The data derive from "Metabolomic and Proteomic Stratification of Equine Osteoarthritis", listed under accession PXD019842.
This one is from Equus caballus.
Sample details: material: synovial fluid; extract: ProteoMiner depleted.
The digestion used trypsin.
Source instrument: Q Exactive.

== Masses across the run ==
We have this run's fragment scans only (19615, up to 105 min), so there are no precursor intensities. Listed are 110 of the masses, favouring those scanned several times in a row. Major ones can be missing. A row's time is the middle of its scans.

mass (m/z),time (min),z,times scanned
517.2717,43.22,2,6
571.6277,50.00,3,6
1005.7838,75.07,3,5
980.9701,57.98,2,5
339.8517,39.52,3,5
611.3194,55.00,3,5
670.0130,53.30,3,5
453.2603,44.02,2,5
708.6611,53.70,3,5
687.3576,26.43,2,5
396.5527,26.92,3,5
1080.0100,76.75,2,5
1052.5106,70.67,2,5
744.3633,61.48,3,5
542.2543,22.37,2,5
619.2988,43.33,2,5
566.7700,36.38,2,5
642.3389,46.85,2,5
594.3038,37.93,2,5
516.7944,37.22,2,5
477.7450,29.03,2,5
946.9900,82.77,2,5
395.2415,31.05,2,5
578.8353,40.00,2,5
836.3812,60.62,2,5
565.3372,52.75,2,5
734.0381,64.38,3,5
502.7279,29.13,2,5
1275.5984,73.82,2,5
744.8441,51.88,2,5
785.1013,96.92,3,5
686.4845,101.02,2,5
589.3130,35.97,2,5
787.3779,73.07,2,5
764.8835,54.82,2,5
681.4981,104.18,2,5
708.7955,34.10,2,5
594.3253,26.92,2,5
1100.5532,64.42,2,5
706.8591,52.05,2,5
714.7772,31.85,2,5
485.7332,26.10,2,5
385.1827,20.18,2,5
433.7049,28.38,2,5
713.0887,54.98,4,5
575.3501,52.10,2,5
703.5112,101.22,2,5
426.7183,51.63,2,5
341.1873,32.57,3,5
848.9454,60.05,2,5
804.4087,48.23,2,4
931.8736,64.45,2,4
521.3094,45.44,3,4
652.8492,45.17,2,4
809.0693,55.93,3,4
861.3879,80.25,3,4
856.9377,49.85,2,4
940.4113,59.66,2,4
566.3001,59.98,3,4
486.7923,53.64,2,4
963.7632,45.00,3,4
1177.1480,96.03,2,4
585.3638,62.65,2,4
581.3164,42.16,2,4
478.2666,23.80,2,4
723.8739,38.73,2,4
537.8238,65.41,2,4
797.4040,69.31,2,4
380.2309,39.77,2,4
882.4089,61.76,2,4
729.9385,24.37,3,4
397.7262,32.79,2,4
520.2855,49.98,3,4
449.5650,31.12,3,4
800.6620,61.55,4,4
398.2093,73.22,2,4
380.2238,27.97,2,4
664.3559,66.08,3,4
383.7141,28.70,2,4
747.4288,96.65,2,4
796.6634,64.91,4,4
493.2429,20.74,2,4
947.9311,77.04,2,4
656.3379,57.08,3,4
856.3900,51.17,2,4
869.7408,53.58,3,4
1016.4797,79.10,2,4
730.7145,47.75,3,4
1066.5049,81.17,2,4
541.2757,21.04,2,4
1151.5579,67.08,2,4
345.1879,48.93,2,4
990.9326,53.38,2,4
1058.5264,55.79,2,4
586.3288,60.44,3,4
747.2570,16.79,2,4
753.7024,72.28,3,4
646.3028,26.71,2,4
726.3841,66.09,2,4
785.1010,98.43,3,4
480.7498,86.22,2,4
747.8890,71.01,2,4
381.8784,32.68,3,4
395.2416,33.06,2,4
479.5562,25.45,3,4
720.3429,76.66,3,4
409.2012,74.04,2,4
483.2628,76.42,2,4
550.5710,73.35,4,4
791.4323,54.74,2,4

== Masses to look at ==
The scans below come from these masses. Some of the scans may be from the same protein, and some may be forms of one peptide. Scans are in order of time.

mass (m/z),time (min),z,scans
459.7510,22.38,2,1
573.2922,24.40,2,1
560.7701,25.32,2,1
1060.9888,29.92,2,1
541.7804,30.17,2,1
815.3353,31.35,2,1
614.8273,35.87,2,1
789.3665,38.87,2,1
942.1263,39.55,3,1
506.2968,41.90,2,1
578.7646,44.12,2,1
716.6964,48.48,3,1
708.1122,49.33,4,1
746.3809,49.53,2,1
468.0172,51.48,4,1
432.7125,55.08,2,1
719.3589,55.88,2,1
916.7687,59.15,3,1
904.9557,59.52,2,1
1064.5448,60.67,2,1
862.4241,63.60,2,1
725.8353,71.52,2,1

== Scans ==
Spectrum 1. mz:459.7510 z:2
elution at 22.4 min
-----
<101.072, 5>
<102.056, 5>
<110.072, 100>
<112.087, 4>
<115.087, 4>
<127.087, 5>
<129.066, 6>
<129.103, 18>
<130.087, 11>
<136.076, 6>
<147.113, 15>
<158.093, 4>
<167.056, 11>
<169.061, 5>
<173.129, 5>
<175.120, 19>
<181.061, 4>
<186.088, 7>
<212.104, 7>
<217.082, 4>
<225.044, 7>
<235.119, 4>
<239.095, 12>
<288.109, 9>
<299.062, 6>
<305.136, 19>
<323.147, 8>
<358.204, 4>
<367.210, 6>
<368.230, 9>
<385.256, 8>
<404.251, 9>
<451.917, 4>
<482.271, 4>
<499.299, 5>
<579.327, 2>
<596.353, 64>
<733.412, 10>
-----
Fragment matches:
| m/z | ion |
|---|---|
| 175.12 | y1 +R |
| 499.30 | y4 +LNP |
| 596.35 | y5 +P |
| 733.41 | y6 +H |
| 367.21 | y6^2 |
| 186.09 | b2 +QG |
| 323.15 | b3 +H |
| 482.27 | y4-NH3 |
| 579.33 | y5-NH3 |
| 169.06 | b2-NH3 |
| 305.14 | b3-H2O |
| 101.07 | a1 |
| 158.09 | a2 |
| 212.10 | internal NP |
| 235.12 | internal HP |
| 110.07 | imm(H) |
| 112.09 | imm(R-NH3) |
Likeliest peptide: QGHPLNPR (fair)

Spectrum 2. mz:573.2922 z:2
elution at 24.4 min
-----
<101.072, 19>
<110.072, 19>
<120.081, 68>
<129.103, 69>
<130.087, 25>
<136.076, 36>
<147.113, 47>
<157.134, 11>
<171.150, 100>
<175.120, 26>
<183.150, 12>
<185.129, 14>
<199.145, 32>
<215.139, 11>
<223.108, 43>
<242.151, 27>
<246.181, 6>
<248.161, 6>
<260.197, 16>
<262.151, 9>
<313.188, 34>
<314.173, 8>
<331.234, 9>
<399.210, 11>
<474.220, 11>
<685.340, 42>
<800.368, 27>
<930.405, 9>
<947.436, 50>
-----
Fragment matches:
| m/z | ion |
|---|---|
| 175.12 | y1 +R |
| 262.15 | y2 +S |
| 399.21 | y3 +H |
| 685.34 | y6 +SAQ |
| 800.37 | y7 +D |
| 947.44 | y8 +F |
| 474.22 | y8^2 |
| 199.15 | b2 +VV |
| 930.41 | y8-NH3 |
| 171.15 | a2 |
| 101.07 | imm(Q) |
| 110.07 | imm(H) |
| 120.08 | imm(F) |
Likeliest peptide: VVFDSAQHSR (firm)

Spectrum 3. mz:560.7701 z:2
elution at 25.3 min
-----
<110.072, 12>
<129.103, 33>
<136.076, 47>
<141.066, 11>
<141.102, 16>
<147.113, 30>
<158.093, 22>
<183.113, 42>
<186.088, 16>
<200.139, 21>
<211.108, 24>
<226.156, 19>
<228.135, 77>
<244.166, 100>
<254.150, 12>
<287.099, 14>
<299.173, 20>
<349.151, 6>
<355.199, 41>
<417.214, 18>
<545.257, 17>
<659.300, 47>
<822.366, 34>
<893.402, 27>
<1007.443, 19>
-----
Fragment matches:
| m/z | ion |
|---|---|
| 147.11 | y1 +K |
| 244.17 | y2 +P |
| 545.26 | y5 +GDE |
| 659.30 | y6 +N |
| 822.37 | y7 +Y |
| 893.40 | y8 +A |
| 1007.44 | y9 +N |
| 228.14 | b2 +IN |
| 299.17 | b3 +A |
| 129.10 | y1-H2O |
| 226.16 | y2-H2O |
| 355.20 | y3-H2O |
| 211.11 | b2-NH3 |
| 200.14 | a2 |
| 158.09 | internal NA-CO |
| 186.09 | internal NA |
| 287.10 | internal NGD |
| 349.15 | internal NAY |
| 136.08 | imm(Y) |
Likeliest peptide: INAYNGDEPK (firm)

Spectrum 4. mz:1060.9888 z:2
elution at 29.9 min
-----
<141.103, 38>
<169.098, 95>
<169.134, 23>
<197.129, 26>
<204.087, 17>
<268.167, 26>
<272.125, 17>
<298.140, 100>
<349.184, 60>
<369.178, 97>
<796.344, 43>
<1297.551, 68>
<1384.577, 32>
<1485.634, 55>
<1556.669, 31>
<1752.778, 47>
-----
Fragment matches:
| m/z | ion |
|---|---|
| 349.18 | y3 +SSR |
| 796.34 | y8 |
| 1297.55 | y13 |
| 1384.58 | y14 +S |
| 1485.63 | y15 +T |
| 1556.67 | y16 +A |
| 1752.78 | y18 +PV |
| 169.10 | b2 +PA |
| 298.14 | b3 +E |
| 369.18 | b4 +A |
| 141.10 | a2 |
| 169.13 | internal PV-CO |
| 197.13 | internal PV |
| 268.17 | internal APV |
| 272.13 | internal AEA |
Likeliest peptide: PAEAPVATSPTSTDSTSGDSSR (good)

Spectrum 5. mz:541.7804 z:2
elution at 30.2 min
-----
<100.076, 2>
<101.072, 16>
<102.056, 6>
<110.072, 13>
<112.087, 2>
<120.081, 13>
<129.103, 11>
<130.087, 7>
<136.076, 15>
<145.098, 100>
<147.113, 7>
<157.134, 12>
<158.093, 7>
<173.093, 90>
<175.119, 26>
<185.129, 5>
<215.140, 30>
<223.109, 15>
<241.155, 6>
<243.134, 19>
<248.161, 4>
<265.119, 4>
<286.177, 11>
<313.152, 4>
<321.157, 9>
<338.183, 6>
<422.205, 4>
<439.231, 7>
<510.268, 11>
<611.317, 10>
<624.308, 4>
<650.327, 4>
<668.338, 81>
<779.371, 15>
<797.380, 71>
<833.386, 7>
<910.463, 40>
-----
Fragment matches:
| m/z | ion |
|---|---|
| 175.12 | y1 +R |
| 338.18 | y2 +Y |
| 439.23 | y3 +T |
| 510.27 | y4 +A |
| 611.32 | y5 +T |
| 668.34 | y6 +G |
| 797.38 | y7 +E |
| 910.46 | y8 +L |
| 173.09 | b2 +TA |
| 286.18 | b3 +L |
| 158.09 | y1-NH3 |
| 321.16 | y2-NH3 |
| 422.21 | y3-NH3 |
| 650.33 | y6-H2O |
| 779.37 | y7-H2O |
| 145.10 | a2 |
| 157.13 | internal AL-CO |
| 185.13 | internal AL |
| 215.14 | internal LE-CO |
| 243.13 | internal LE |
| 265.12 | internal TY |
| 102.06 | imm(E) |
| 112.09 | imm(R-NH3) |
| 136.08 | imm(Y) |
Likeliest peptide: TALEGTATYR (firm)

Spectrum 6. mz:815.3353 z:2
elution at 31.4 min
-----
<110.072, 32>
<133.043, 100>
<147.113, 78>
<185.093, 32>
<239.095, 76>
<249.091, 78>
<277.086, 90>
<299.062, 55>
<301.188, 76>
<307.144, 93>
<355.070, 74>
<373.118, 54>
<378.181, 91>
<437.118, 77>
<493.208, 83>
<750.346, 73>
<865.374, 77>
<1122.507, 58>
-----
Fragment matches:
| m/z | ion |
|---|---|
| 147.11 | y1 +K |
| 307.14 | y2 +C[Carbamidomethyl] |
| 378.18 | y3 +A |
| 493.21 | y4 +D |
| 750.35 | y7 +GSI |
| 865.37 | y8 +D |
| 1122.51 | y11 +GTV |
| 277.09 | b2 +M[Oxidation]E |
| 437.12 | b3 +C[Carbamidomethyl] |
| 373.12 | b3-CH4SO |
| 249.09 | a2 |
| 133.04 | imm(C(cam)) |
Likeliest peptide: M[Oxidation]EC[Carbamidomethyl]AGTVDGSIDAC[Carbamidomethyl]K (firm)

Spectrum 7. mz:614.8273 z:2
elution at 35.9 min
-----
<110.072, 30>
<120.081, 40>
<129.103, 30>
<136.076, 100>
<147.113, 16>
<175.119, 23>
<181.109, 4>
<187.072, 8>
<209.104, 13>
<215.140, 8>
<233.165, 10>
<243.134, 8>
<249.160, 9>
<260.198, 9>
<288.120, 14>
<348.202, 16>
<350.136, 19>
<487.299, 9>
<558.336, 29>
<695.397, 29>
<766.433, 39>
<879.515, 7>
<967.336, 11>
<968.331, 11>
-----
Fragment matches:
| m/z | ion |
|---|---|
| 175.12 | y1 +R |
| 487.30 | y4 +AQL |
| 558.34 | y5 +A |
| 695.40 | y6 +H |
| 348.20 | y6^2 |
| 766.43 | y7 +A |
| 879.52 | y8 +I |
| 187.07 | b2 +AD |
| 350.14 | b3 +Y |
| 181.11 | internal AH-CO |
| 209.10 | internal AH |
| 110.07 | imm(H) |
| 136.08 | imm(Y) |
Likeliest peptide: ADYIAHAAQLR (firm)

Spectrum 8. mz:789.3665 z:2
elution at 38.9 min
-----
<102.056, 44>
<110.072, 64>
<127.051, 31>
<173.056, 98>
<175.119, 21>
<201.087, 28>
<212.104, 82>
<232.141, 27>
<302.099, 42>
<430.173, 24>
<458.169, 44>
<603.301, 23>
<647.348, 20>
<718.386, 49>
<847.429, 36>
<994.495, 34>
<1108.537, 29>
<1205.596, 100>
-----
Fragment matches:
| m/z | ion |
|---|---|
| 175.12 | y1 +R |
| 232.14 | y2 +G |
| 647.35 | y6 |
| 718.39 | y7 +A |
| 847.43 | y8 +E |
| 994.50 | y9 +F |
| 1108.54 | y10 +N |
| 1205.60 | y11 +P |
| 603.30 | y11^2 |
| 173.06 | b2 +GD |
| 302.10 | b3 +E |
| 201.09 | internal EA |
| 212.10 | internal PN |
| 102.06 | imm(E) |
Likeliest peptide: GDEAPNFEANTTVGR (firm)

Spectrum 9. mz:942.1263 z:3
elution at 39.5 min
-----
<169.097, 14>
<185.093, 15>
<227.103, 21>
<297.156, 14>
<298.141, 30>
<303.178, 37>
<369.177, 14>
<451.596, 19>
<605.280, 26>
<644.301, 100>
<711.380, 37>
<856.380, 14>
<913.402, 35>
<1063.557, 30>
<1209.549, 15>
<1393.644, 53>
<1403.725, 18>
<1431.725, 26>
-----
Fragment matches:
| m/z | ion |
|---|---|
| 303.18 | y3 +GAR |
| 644.30 | y6 +PED |
| 856.38 | y8 +PD |
| 913.40 | y9 +G |
| 1209.55 | y12 +PAQ |
| 605.28 | y12^2 |
| 1393.64 | y14 +PS |
| 711.38 | b7 |
| 1063.56 | b11 |
| 1431.73 | b15 |
| 1403.73 | a15 |
| 169.10 | internal PA |
| 185.09 | internal SP |
| 227.10 | internal PE |
| 297.16 | internal PAQ |
| 298.14 | internal PAE |
| 369.18 | internal PEAA |
Likeliest peptide: RPAELGSPGPTPEAAPSPAQGPDPEDGAR (good)

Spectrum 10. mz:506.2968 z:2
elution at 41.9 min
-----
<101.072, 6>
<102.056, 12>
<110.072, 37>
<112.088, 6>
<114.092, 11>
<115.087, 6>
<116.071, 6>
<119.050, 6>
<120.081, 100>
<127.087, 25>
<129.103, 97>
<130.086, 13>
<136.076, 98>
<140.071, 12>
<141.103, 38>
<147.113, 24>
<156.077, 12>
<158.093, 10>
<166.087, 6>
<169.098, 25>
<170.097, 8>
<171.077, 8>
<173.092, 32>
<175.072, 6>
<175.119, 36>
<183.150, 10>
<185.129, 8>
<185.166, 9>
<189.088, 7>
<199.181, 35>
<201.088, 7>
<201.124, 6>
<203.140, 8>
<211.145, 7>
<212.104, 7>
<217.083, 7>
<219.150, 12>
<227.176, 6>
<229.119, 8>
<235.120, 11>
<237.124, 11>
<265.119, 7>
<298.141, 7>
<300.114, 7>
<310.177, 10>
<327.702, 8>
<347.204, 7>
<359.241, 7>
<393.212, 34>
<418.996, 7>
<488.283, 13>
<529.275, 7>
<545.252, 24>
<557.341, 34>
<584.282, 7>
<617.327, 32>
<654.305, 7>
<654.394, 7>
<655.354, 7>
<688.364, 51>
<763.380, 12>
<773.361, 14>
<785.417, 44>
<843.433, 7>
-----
Fragment matches:
| m/z | ion |
|---|---|
| 175.12 | y1 +R |
| 359.24 | y3 +AL |
| 488.28 | y4 +E |
| 617.33 | y5 +E |
| 688.36 | y6 +A |
| 785.42 | y7 +P |
| 393.21 | y7^2 |
| 227.18 | b2 +LI |
| 158.09 | y1-NH3 |
| 199.18 | a2 |
| 298.14 | internal PAE |
| 102.06 | imm(E) |
| 112.09 | imm(R-NH3) |
Likeliest peptide: LIPAEEALR (firm)

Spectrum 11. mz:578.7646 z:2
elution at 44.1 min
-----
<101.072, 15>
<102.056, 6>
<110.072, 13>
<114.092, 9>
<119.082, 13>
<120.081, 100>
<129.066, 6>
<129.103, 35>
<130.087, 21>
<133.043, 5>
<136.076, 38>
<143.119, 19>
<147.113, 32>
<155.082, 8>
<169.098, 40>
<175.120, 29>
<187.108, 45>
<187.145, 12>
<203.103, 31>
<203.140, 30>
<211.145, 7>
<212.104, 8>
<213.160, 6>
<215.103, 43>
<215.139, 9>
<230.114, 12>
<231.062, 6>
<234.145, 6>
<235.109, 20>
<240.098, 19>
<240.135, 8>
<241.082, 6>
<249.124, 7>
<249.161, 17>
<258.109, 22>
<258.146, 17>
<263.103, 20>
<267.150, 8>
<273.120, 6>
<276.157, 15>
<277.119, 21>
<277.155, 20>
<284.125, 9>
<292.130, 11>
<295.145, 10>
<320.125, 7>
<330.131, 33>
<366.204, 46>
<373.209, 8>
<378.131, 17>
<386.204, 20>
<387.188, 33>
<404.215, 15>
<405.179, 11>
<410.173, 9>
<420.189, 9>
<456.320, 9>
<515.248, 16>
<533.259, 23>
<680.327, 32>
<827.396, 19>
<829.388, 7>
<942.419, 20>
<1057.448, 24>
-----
Fragment matches:
| m/z | ion |
|---|---|
| 147.11 | y1 +K |
| 276.16 | y2 +E |
| 404.22 | y3 +Q |
| 533.26 | y4 +E |
| 680.33 | y5 +F |
| 827.40 | y6 +F |
| 942.42 | y7 +D |
| 1057.45 | y8 +D |
| 215.10 | b2 +VD |
| 330.13 | b3 +D |
| 129.10 | y1-H2O |
| 130.09 | y1-NH3 |
| 258.15 | y2-H2O |
| 386.20 | y3-H2O |
| 387.19 | y3-NH3 |
| 515.25 | y4-H2O |
| 187.11 | a2 |
| 230.11 | internal EQ-CO |
| 231.06 | internal DD |
| 235.11 | internal DF-CO |
| 240.10 | internal EQ-H2O |
| 249.12 | internal FE-CO |
| 258.11 | internal EQ |
| 263.10 | internal DF |
| 267.15 | internal FF-CO |
| 277.12 | internal FE |
| 295.15 | internal FF |
| 378.13 | internal DDF |
| 405.18 | internal FEQ |
| 410.17 | internal DFF |
| 101.07 | imm(Q) |
| 102.06 | imm(E) |
| 120.08 | imm(F) |
Likeliest peptide: VDDFFEQEK (firm)

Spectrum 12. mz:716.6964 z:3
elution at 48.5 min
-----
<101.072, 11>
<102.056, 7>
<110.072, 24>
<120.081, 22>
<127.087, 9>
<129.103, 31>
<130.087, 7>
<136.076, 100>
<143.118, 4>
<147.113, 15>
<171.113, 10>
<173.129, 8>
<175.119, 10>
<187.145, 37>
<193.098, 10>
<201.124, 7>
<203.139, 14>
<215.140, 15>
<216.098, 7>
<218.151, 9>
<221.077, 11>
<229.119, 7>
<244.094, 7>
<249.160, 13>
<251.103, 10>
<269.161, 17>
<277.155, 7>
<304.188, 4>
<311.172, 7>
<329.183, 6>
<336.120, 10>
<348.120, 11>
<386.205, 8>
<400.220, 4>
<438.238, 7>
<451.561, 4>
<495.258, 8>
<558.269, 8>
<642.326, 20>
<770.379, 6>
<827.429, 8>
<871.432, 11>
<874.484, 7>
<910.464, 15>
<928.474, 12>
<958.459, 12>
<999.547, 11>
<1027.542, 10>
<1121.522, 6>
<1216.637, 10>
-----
Fragment matches:
| m/z | ion |
|---|---|
| 147.11 | y1 +K |
| 218.15 | y2 +A |
| 438.24 | y4 +GY |
| 495.26 | y5 +G |
| 642.33 | y6 +F |
| 770.38 | y7 +Q |
| 871.43 | y8 +T |
| 958.46 | y9 +S |
| 1121.52 | y10 +Y |
| 827.43 | b7 |
| 928.47 | b8 +T |
| 1027.54 | b9 +V |
| 129.10 | y1-H2O |
| 130.09 | y1-NH3 |
| 201.12 | y2-NH3 |
| 910.46 | b8-H2O |
| 215.14 | a2 |
| 999.55 | a9 |
| 143.12 | internal GI-CO |
| 171.11 | internal GI |
| 251.10 | internal YS |
| 101.07 | imm(Q) |
| 102.06 | imm(E) |
| 120.08 | imm(F) |
| 136.08 | imm(Y) |
Likeliest peptide: IEEREGITVYSTQFGGYAK (firm)

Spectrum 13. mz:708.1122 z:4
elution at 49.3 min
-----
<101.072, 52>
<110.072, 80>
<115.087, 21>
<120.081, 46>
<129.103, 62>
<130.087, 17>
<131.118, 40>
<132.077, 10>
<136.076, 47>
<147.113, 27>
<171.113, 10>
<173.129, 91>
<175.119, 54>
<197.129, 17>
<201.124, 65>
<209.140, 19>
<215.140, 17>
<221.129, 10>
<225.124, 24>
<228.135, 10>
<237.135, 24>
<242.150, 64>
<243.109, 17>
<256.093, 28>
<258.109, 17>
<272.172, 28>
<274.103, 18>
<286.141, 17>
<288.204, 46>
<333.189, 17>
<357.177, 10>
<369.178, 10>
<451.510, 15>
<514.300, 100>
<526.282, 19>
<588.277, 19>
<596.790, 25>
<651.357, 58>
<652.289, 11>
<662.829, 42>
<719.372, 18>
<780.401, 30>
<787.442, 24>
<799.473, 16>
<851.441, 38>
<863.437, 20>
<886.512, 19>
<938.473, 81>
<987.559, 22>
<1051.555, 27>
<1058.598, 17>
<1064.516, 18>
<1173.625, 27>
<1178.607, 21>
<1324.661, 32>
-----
Fragment matches:
| m/z | ion |
|---|---|
| 175.12 | y1 +R |
| 288.20 | y2 +L |
| 514.30 | y4 +PE |
| 651.36 | y5 +H |
| 780.40 | y6 +E |
| 851.44 | y7 +A |
| 938.47 | y8 +S |
| 1051.56 | y9 +I |
| 526.28 | y9^2 |
| 1324.66 | y12 +GTD |
| 662.83 | y12^2 |
| 719.37 | y13^2 +I |
| 242.15 | b2 +IQ |
| 863.44 | b8 |
| 1064.52 | b10 +SN |
| 596.79 | b11^2 +Q |
| 225.12 | b2-NH3 |
| 588.28 | b11-NH3^2 |
| 171.11 | internal IG |
| 173.13 | internal IS-CO |
| 201.12 | internal IS |
| 228.14 | internal NI |
| 243.11 | internal NQ |
| 256.09 | internal GTD-H2O |
| 258.11 | internal QE |
| 274.10 | internal GTD |
| 101.07 | imm(Q) |
| 110.07 | imm(H) |
Likeliest peptide: IQEGAHNISNQLSIGTDISAEHPELR (firm)

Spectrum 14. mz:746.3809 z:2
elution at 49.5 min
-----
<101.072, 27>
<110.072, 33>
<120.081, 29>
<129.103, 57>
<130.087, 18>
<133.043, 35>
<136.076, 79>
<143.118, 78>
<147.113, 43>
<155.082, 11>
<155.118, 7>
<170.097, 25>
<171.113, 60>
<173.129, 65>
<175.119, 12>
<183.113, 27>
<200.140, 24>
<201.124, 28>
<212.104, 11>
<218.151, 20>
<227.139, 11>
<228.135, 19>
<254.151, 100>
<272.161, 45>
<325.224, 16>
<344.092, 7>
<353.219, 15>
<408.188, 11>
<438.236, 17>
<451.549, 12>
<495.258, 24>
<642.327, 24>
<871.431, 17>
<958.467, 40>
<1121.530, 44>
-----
Relative to scan 12, this peptide measures about 656.32 Da lighter. Recurring here: scan 12's y1, y2, y4, y5, y6, y8, y9 and y10. Moved by the same mass: that scan's b7 to 171.11 (b2 here), b8 to 272.16 (b3 here).
Fragment matches:
| m/z | ion |
|---|---|
| 147.11 | y1 +K |
| 218.15 | y2 +A |
| 438.24 | y4 +GY |
| 495.26 | y5 +G |
| 642.33 | y6 +F |
| 871.43 | y8 +TQ |
| 958.47 | y9 +S |
| 1121.53 | y10 +Y |
| 171.11 | b2 +GI |
| 272.16 | b3 +T |
| 129.10 | y1-H2O |
| 130.09 | y1-NH3 |
| 200.14 | y2-H2O |
| 201.12 | y2-NH3 |
| 254.15 | b3-H2O |
| 353.22 | b4-H2O |
| 143.12 | a2 |
| 101.07 | imm(Q) |
| 120.08 | imm(F) |
| 136.08 | imm(Y) |
Likeliest peptide: GITVYSTQFGGYAK (firm)

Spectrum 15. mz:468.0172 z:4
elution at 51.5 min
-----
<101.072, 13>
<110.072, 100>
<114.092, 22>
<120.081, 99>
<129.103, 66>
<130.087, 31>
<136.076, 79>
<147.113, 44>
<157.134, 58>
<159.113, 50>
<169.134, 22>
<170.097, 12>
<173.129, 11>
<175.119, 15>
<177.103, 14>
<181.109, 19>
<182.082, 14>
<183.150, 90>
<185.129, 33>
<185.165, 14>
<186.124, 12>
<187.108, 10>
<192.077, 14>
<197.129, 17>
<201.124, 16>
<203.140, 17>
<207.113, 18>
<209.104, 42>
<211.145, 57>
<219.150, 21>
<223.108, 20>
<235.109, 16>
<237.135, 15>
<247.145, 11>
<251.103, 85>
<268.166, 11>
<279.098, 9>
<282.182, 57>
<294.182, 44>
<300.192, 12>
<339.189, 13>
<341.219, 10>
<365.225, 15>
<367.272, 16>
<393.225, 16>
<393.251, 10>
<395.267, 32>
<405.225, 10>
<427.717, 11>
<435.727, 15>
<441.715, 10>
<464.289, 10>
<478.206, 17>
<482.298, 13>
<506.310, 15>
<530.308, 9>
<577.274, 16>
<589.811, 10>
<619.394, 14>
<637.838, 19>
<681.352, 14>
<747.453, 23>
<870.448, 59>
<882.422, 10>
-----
Fragment matches:
| m/z | ion |
|---|---|
| 147.11 | y1 +K |
| 294.18 | y2 +F |
| 393.25 | y3 +V |
| 197.13 | y3^2 |
| 530.31 | y4 +H |
| 870.45 | y7 +PQD |
| 435.73 | y7^2 |
| 637.84 | y11^2 |
| 681.35 | y12^2 +S |
| 211.15 | b2 +LP |
| 395.27 | b4 +LA |
| 129.10 | y1-H2O |
| 130.09 | y1-NH3 |
| 183.15 | a2 |
| 367.27 | a4 |
| 268.17 | internal PVA |
| 282.18 | internal PLA |
| 405.23 | internal PVAH |
| 478.21 | internal HPQD |
| 482.30 | internal PLAIS |
| 577.27 | internal PQDHV |
| 101.07 | imm(Q) |
| 110.07 | imm(H) |
| 120.08 | imm(F) |
Likeliest peptide: LPLAISPVAHPQDHVFK (firm)

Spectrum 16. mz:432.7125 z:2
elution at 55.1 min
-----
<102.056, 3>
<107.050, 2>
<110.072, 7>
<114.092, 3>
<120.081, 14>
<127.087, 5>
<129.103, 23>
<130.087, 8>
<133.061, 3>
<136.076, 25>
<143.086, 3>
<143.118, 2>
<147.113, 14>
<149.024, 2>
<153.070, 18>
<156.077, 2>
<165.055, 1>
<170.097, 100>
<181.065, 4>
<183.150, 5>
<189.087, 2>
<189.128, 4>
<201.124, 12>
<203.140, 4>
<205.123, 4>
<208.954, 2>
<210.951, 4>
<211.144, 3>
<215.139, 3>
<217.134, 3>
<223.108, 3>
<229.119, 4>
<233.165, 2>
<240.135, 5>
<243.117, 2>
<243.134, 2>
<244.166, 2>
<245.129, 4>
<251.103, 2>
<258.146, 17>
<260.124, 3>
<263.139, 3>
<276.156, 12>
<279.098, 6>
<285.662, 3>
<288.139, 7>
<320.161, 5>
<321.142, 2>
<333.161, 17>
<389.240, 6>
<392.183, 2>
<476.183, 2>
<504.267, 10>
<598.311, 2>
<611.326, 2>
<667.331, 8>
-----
Fragment matches:
| m/z | ion |
|---|---|
| 147.11 | y1 +K |
| 389.24 | y3 +EL |
| 504.27 | y4 +D |
| 201.12 | b2 +TV |
| 476.18 | b4 +C[Carbamidomethyl]D |
| 129.10 | y1-H2O |
| 130.09 | y1-NH3 |
| 333.16 | a3 |
| 102.06 | imm(E) |
Likeliest peptide: TVC[Carbamidomethyl]DELK (tentative); else TVC[Carbamidomethyl]DLEK (speculative)
The peaks leave doubt about the order of one residue pair.

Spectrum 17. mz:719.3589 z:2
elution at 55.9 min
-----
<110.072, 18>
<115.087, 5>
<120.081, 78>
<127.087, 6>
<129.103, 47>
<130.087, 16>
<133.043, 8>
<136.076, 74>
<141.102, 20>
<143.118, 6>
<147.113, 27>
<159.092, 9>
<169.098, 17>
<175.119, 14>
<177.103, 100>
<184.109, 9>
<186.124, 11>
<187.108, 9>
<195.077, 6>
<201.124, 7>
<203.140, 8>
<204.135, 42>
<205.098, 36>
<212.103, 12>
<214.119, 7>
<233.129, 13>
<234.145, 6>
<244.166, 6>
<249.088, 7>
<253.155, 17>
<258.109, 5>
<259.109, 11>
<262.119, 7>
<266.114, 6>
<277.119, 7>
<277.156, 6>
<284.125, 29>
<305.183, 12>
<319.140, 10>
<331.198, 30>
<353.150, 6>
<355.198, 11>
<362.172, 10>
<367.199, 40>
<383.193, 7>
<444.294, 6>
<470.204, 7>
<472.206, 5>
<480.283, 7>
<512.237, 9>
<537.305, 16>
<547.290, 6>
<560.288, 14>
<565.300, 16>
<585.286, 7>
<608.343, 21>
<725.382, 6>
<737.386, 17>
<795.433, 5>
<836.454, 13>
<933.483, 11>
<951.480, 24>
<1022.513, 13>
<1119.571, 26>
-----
Fragment matches:
| m/z | ion |
|---|---|
| 147.11 | y1 +K |
| 204.14 | y2 +G |
| 367.20 | y3 +Y |
| 480.28 | y4 +L |
| 537.31 | y5 +G |
| 608.34 | y6 +A |
| 737.39 | y7 +E |
| 836.45 | y8 +V |
| 951.48 | y9 +D |
| 1022.51 | y10 +A |
| 1119.57 | y11 +P |
| 560.29 | y11^2 |
| 205.10 | b2 +GF |
| 319.14 | b3 +N |
| 129.10 | y1-H2O |
| 130.09 | y1-NH3 |
| 186.12 | y2-H2O |
| 187.11 | y2-NH3 |
| 470.20 | b5-NH3 |
| 177.10 | a2 |
| 141.10 | internal PA-CO |
| 169.10 | internal PA |
| 184.11 | internal NP-CO |
| 212.10 | internal NP |
| 258.11 | internal EAG |
| 262.12 | internal FN |
| 277.16 | internal LY |
| 284.13 | internal PAD |
| 383.19 | internal PADV |
| 512.24 | internal PADVE |
| 120.08 | imm(F) |
| 136.08 | imm(Y) |
Likeliest peptide: GFNPADVEAGLYGK (firm)

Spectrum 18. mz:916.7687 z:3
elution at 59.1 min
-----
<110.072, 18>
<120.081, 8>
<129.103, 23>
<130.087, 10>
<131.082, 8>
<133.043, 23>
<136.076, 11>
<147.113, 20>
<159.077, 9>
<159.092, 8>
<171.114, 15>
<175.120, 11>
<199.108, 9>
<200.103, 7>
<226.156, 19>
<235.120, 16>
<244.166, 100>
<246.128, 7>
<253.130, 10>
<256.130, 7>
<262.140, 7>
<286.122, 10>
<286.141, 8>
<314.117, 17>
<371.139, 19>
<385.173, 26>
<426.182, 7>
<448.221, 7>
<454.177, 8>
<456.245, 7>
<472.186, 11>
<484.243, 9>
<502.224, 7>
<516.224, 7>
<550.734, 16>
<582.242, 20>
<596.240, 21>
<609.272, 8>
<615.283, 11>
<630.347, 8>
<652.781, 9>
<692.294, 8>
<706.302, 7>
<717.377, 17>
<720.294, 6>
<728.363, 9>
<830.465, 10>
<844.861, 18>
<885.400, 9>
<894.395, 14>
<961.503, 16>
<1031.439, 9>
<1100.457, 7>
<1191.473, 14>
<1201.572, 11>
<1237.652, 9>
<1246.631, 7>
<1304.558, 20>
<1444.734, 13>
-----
Fragment matches:
| m/z | ion |
|---|---|
| 147.11 | y1 +K |
| 244.17 | y2 +P |
| 630.35 | y6 |
| 717.38 | y7 +S |
| 830.47 | y8 +I |
| 961.50 | y9 +M |
| 1246.63 | y12 +GEV |
| 1444.73 | y14 +PT |
| 314.12 | b3 +C[Pyro-carbamidomethyl]GL |
| 371.14 | b4 +G |
| 472.19 | b5 +T |
| 706.30 | b7 +PH |
| 1031.44 | b10 +TSH |
| 516.22 | b10^2 |
| 1191.47 | b11 +C[Carbamidomethyl] |
| 596.24 | b11^2 |
| 1304.56 | b12 +L |
| 652.78 | b12^2 |
| 844.86 | b16^2 |
| 129.10 | y1-H2O |
| 130.09 | y1-NH3 |
| 226.16 | y2-H2O |
| 454.18 | b5-H2O |
| 692.29 | b13-H2O^2 |
| 885.40 | b17-H2O^2 |
| 286.12 | a3 |
| 131.08 | internal GT-CO |
| 159.08 | internal GT |
| 171.11 | internal GL |
| 199.11 | internal TP |
| 235.12 | internal PH |
| 256.13 | internal GTP |
| 286.14 | internal GEV |
| 385.17 | internal PTGE |
| 484.24 | internal PTGEV |
| 615.28 | internal PTGEVM |
| 720.29 | internal PHTSHC[Carbamidomethyl] |
| 110.07 | imm(H) |
| 133.04 | imm(C(cam)) |
Likeliest peptide: C[Pyro-carbamidomethyl]GLGTPHTSHC[Carbamidomethyl]LPTGEVMISTLGDPK (fair)

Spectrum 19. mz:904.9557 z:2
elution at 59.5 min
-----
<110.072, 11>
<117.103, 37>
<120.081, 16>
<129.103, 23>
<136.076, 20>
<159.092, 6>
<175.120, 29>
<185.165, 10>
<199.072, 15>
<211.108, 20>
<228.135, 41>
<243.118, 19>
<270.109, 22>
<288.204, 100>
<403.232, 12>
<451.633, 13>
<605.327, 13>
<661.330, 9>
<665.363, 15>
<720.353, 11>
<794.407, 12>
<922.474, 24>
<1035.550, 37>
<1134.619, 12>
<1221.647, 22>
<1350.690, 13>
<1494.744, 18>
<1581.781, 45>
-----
Fragment matches:
| m/z | ion |
|---|---|
| 175.12 | y1 +R |
| 288.20 | y2 +L |
| 403.23 | y3 +D |
| 665.36 | y5 +YV |
| 794.41 | y6 +E |
| 922.47 | y7 +Q |
| 1035.55 | y8 +I |
| 1134.62 | y9 +V |
| 1221.65 | y10 +S |
| 1350.69 | y11 +E |
| 1494.74 | y13 +GS |
| 1581.78 | y14 +S |
| 228.14 | b2 +VQ |
| 211.11 | b2-NH3 |
| 136.08 | imm(Y) |
Likeliest peptide: VQSGSESVIQEYVDLR (firm)

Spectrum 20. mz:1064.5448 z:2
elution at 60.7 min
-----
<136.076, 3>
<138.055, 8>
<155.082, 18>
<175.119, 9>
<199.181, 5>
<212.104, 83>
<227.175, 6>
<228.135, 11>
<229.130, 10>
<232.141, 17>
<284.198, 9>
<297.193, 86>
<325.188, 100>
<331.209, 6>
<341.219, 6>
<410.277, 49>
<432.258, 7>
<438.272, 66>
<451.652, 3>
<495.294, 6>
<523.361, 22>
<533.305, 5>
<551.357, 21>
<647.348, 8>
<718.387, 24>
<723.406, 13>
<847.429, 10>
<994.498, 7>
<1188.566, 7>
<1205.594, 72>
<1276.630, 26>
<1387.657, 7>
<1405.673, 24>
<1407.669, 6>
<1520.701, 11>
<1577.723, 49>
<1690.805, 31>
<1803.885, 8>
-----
Compared with scan 8, the neutral mass is about 550.36 Da heavier. Recurring here: that scan's y1, y2, y6, y7, y8, y9 and y11. Moved by the same mass: that scan's b2 to 723.41 (b8 here).
Fragment matches:
| m/z | ion |
|---|---|
| 175.12 | y1 +R |
| 232.14 | y2 +G |
| 331.21 | y3 +V |
| 432.26 | y4 +T |
| 533.31 | y5 +T |
| 647.35 | y6 +N |
| 718.39 | y7 +A |
| 847.43 | y8 +E |
| 994.50 | y9 +F |
| 1205.59 | y11 +PN |
| 1276.63 | y12 +A |
| 1405.67 | y13 +E |
| 1520.70 | y14 +D |
| 1577.72 | y15 +G |
| 1690.81 | y16 +L |
| 1803.89 | y17 +L |
| 155.08 | b2 +PG |
| 212.10 | b3 +G |
| 325.19 | b4 +L |
| 438.27 | b5 +L |
| 551.36 | b6 +L |
| 723.41 | b8 +GD |
| 1188.57 | y11-NH3 |
| 1387.66 | y13-H2O |
| 297.19 | a4 |
| 410.28 | a5 |
| 523.36 | a6 |
| 199.18 | internal LL-CO |
| 227.18 | internal LL |
| 228.14 | internal GGL |
| 284.20 | internal GLL |
| 341.22 | internal GGLL |
Likeliest peptide: PGGLLLGDEAPNFEANTTVGR (firm)

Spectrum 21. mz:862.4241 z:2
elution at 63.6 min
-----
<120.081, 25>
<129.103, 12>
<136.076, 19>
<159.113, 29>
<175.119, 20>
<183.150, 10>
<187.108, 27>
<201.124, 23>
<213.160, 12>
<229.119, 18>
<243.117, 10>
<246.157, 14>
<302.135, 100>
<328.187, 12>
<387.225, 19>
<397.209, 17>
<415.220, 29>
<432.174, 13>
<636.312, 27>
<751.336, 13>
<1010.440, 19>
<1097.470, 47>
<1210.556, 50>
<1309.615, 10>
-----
Fragment matches:
| m/z | ion |
|---|---|
| 175.12 | y1 +R |
| 246.16 | y2 +A |
| 636.31 | y5 +NFE |
| 751.34 | y6 +D |
| 1010.44 | y8 +C[Carbamidomethyl]V |
| 1097.47 | y9 +S |
| 1210.56 | y10 +L |
| 1309.62 | y11 +V |
| 187.11 | b2 +SV |
| 302.14 | b3 +D |
| 415.22 | b4 +L |
| 397.21 | b4-H2O |
| 159.11 | a2 |
| 387.23 | a4 |
| 201.12 | internal LS |
| 213.16 | internal LV |
| 229.12 | internal DL |
| 328.19 | internal VDL |
| 120.08 | imm(F) |
Likeliest peptide: SVDLVLSC[Carbamidomethyl]VDNFEAR (firm)

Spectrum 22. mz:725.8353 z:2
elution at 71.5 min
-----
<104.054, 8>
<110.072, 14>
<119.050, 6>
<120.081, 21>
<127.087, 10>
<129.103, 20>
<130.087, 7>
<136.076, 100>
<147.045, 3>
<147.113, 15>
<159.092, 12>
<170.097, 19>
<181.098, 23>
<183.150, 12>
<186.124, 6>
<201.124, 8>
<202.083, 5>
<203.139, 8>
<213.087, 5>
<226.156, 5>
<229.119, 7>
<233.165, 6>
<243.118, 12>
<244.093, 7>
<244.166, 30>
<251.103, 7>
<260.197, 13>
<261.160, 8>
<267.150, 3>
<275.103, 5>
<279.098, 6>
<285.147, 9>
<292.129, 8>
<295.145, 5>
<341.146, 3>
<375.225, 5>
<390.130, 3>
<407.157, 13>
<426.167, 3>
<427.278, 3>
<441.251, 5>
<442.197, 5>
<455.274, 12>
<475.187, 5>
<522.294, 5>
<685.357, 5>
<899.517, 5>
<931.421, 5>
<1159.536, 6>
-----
Fragment matches:
| m/z | ion |
|---|---|
| 147.11 | y1 +K |
| 260.20 | y2 +L |
| 375.23 | y3 +D |
| 522.29 | y4 +F |
| 685.36 | y5 +Y |
| 931.42 | y7 +MD |
| 1159.54 | y9 +DI |
| 292.13 | b2 +YQ |
| 407.16 | b3 +D |
| 129.10 | y1-H2O |
| 130.09 | y1-NH3 |
| 275.10 | b2-NH3 |
| 390.13 | b3-NH3 |
| 201.12 | internal DI-CO |
| 229.12 | internal DI |
| 244.09 | internal QD |
| 251.10 | internal DY-CO |
| 279.10 | internal DY |
| 426.17 | internal DYF |
| 475.19 | internal DIMD |
| 104.05 | imm(M) |
| 120.08 | imm(F) |
| 136.08 | imm(Y) |
Likeliest peptide: YQDIMDYFDLK (firm)

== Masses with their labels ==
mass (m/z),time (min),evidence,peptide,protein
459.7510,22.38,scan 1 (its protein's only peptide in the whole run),QGHPLNPR (uncertain),"TONSL, if the peptide is right (rests on one peptide)"
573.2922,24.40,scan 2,VVFDSAQHSR,APEH
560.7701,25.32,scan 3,INAYNGDEPK,PRDX6
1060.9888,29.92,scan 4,PAEAPVATSPTSTDSTSGDSSR,UV excision repair protein RAD23 (A0A9L0RPI3)
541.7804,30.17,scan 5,TALEGTATYR,HEBP1
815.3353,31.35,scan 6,M[Oxidation]EC[Carbamidomethyl]AGTVDGSIDAC[Carbamidomethyl]K,CFI
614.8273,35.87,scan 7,ADYIAHAAQLR,HEBP1
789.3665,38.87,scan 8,GDEAPNFEANTTVGR,PRDX6
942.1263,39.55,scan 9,RPAELGSPGPTPEAAPSPAQGPDPEDGAR,TTLL12
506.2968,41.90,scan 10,LIPAEEALR,PLEC
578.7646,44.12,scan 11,VDDFFEQEK,SNX5
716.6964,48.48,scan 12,IEEREGITVYSTQFGGYAK,HEBP1
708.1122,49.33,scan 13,IQEGAHNISNQLSIGTDISAEHPELR,SCRN2
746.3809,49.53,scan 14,GITVYSTQFGGYAK,HEBP1
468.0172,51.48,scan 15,LPLAISPVAHPQDHVFK,TTLL12
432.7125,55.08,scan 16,TVC[Carbamidomethyl]DELK (uncertain),"LARS1, if the peptide is right"
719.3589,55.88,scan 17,GFNPADVEAGLYGK,SELENBP1
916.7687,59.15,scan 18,C[Pyro-carbamidomethyl]GLGTPHTSHC[Carbamidomethyl]LPTGEVMISTLGDPK (uncertain),"SELENBP1, if the peptide is right"
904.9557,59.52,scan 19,VQSGSESVIQEYVDLR,PLEC
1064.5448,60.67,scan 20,PGGLLLGDEAPNFEANTTVGR,PRDX6
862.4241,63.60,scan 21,SVDLVLSC[Carbamidomethyl]VDNFEAR,UBA5
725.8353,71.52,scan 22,YQDIMDYFDLK,HHIPL2

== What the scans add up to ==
- Scans 3, 8 and 20: 3 peptides of Peroxiredoxin-6 (PRDX6, F7AXI9). These scans cover residues 2-22 and 95-104 of its 233 residues.
- Scans 5, 7, 12 and 14: 4 peptides of Heme-binding protein 1 (HEBP1, A0A9L0RVR8). These scans cover residues 170-188 and 190-210 of its 237 residues.
- Scans 9 and 15: 2 peptides of Tubulin tyrosine ligase like 12 (TTLL12, F6WRP1). These scans cover residues 10-38 and 304-320 of its 658 residues.
- Scans 10 and 19: 2 peptides of Plectin (PLEC, A0A9L0RSR0). These scans cover residues 1535-1550 and 4020-4028 of its 4777 residues.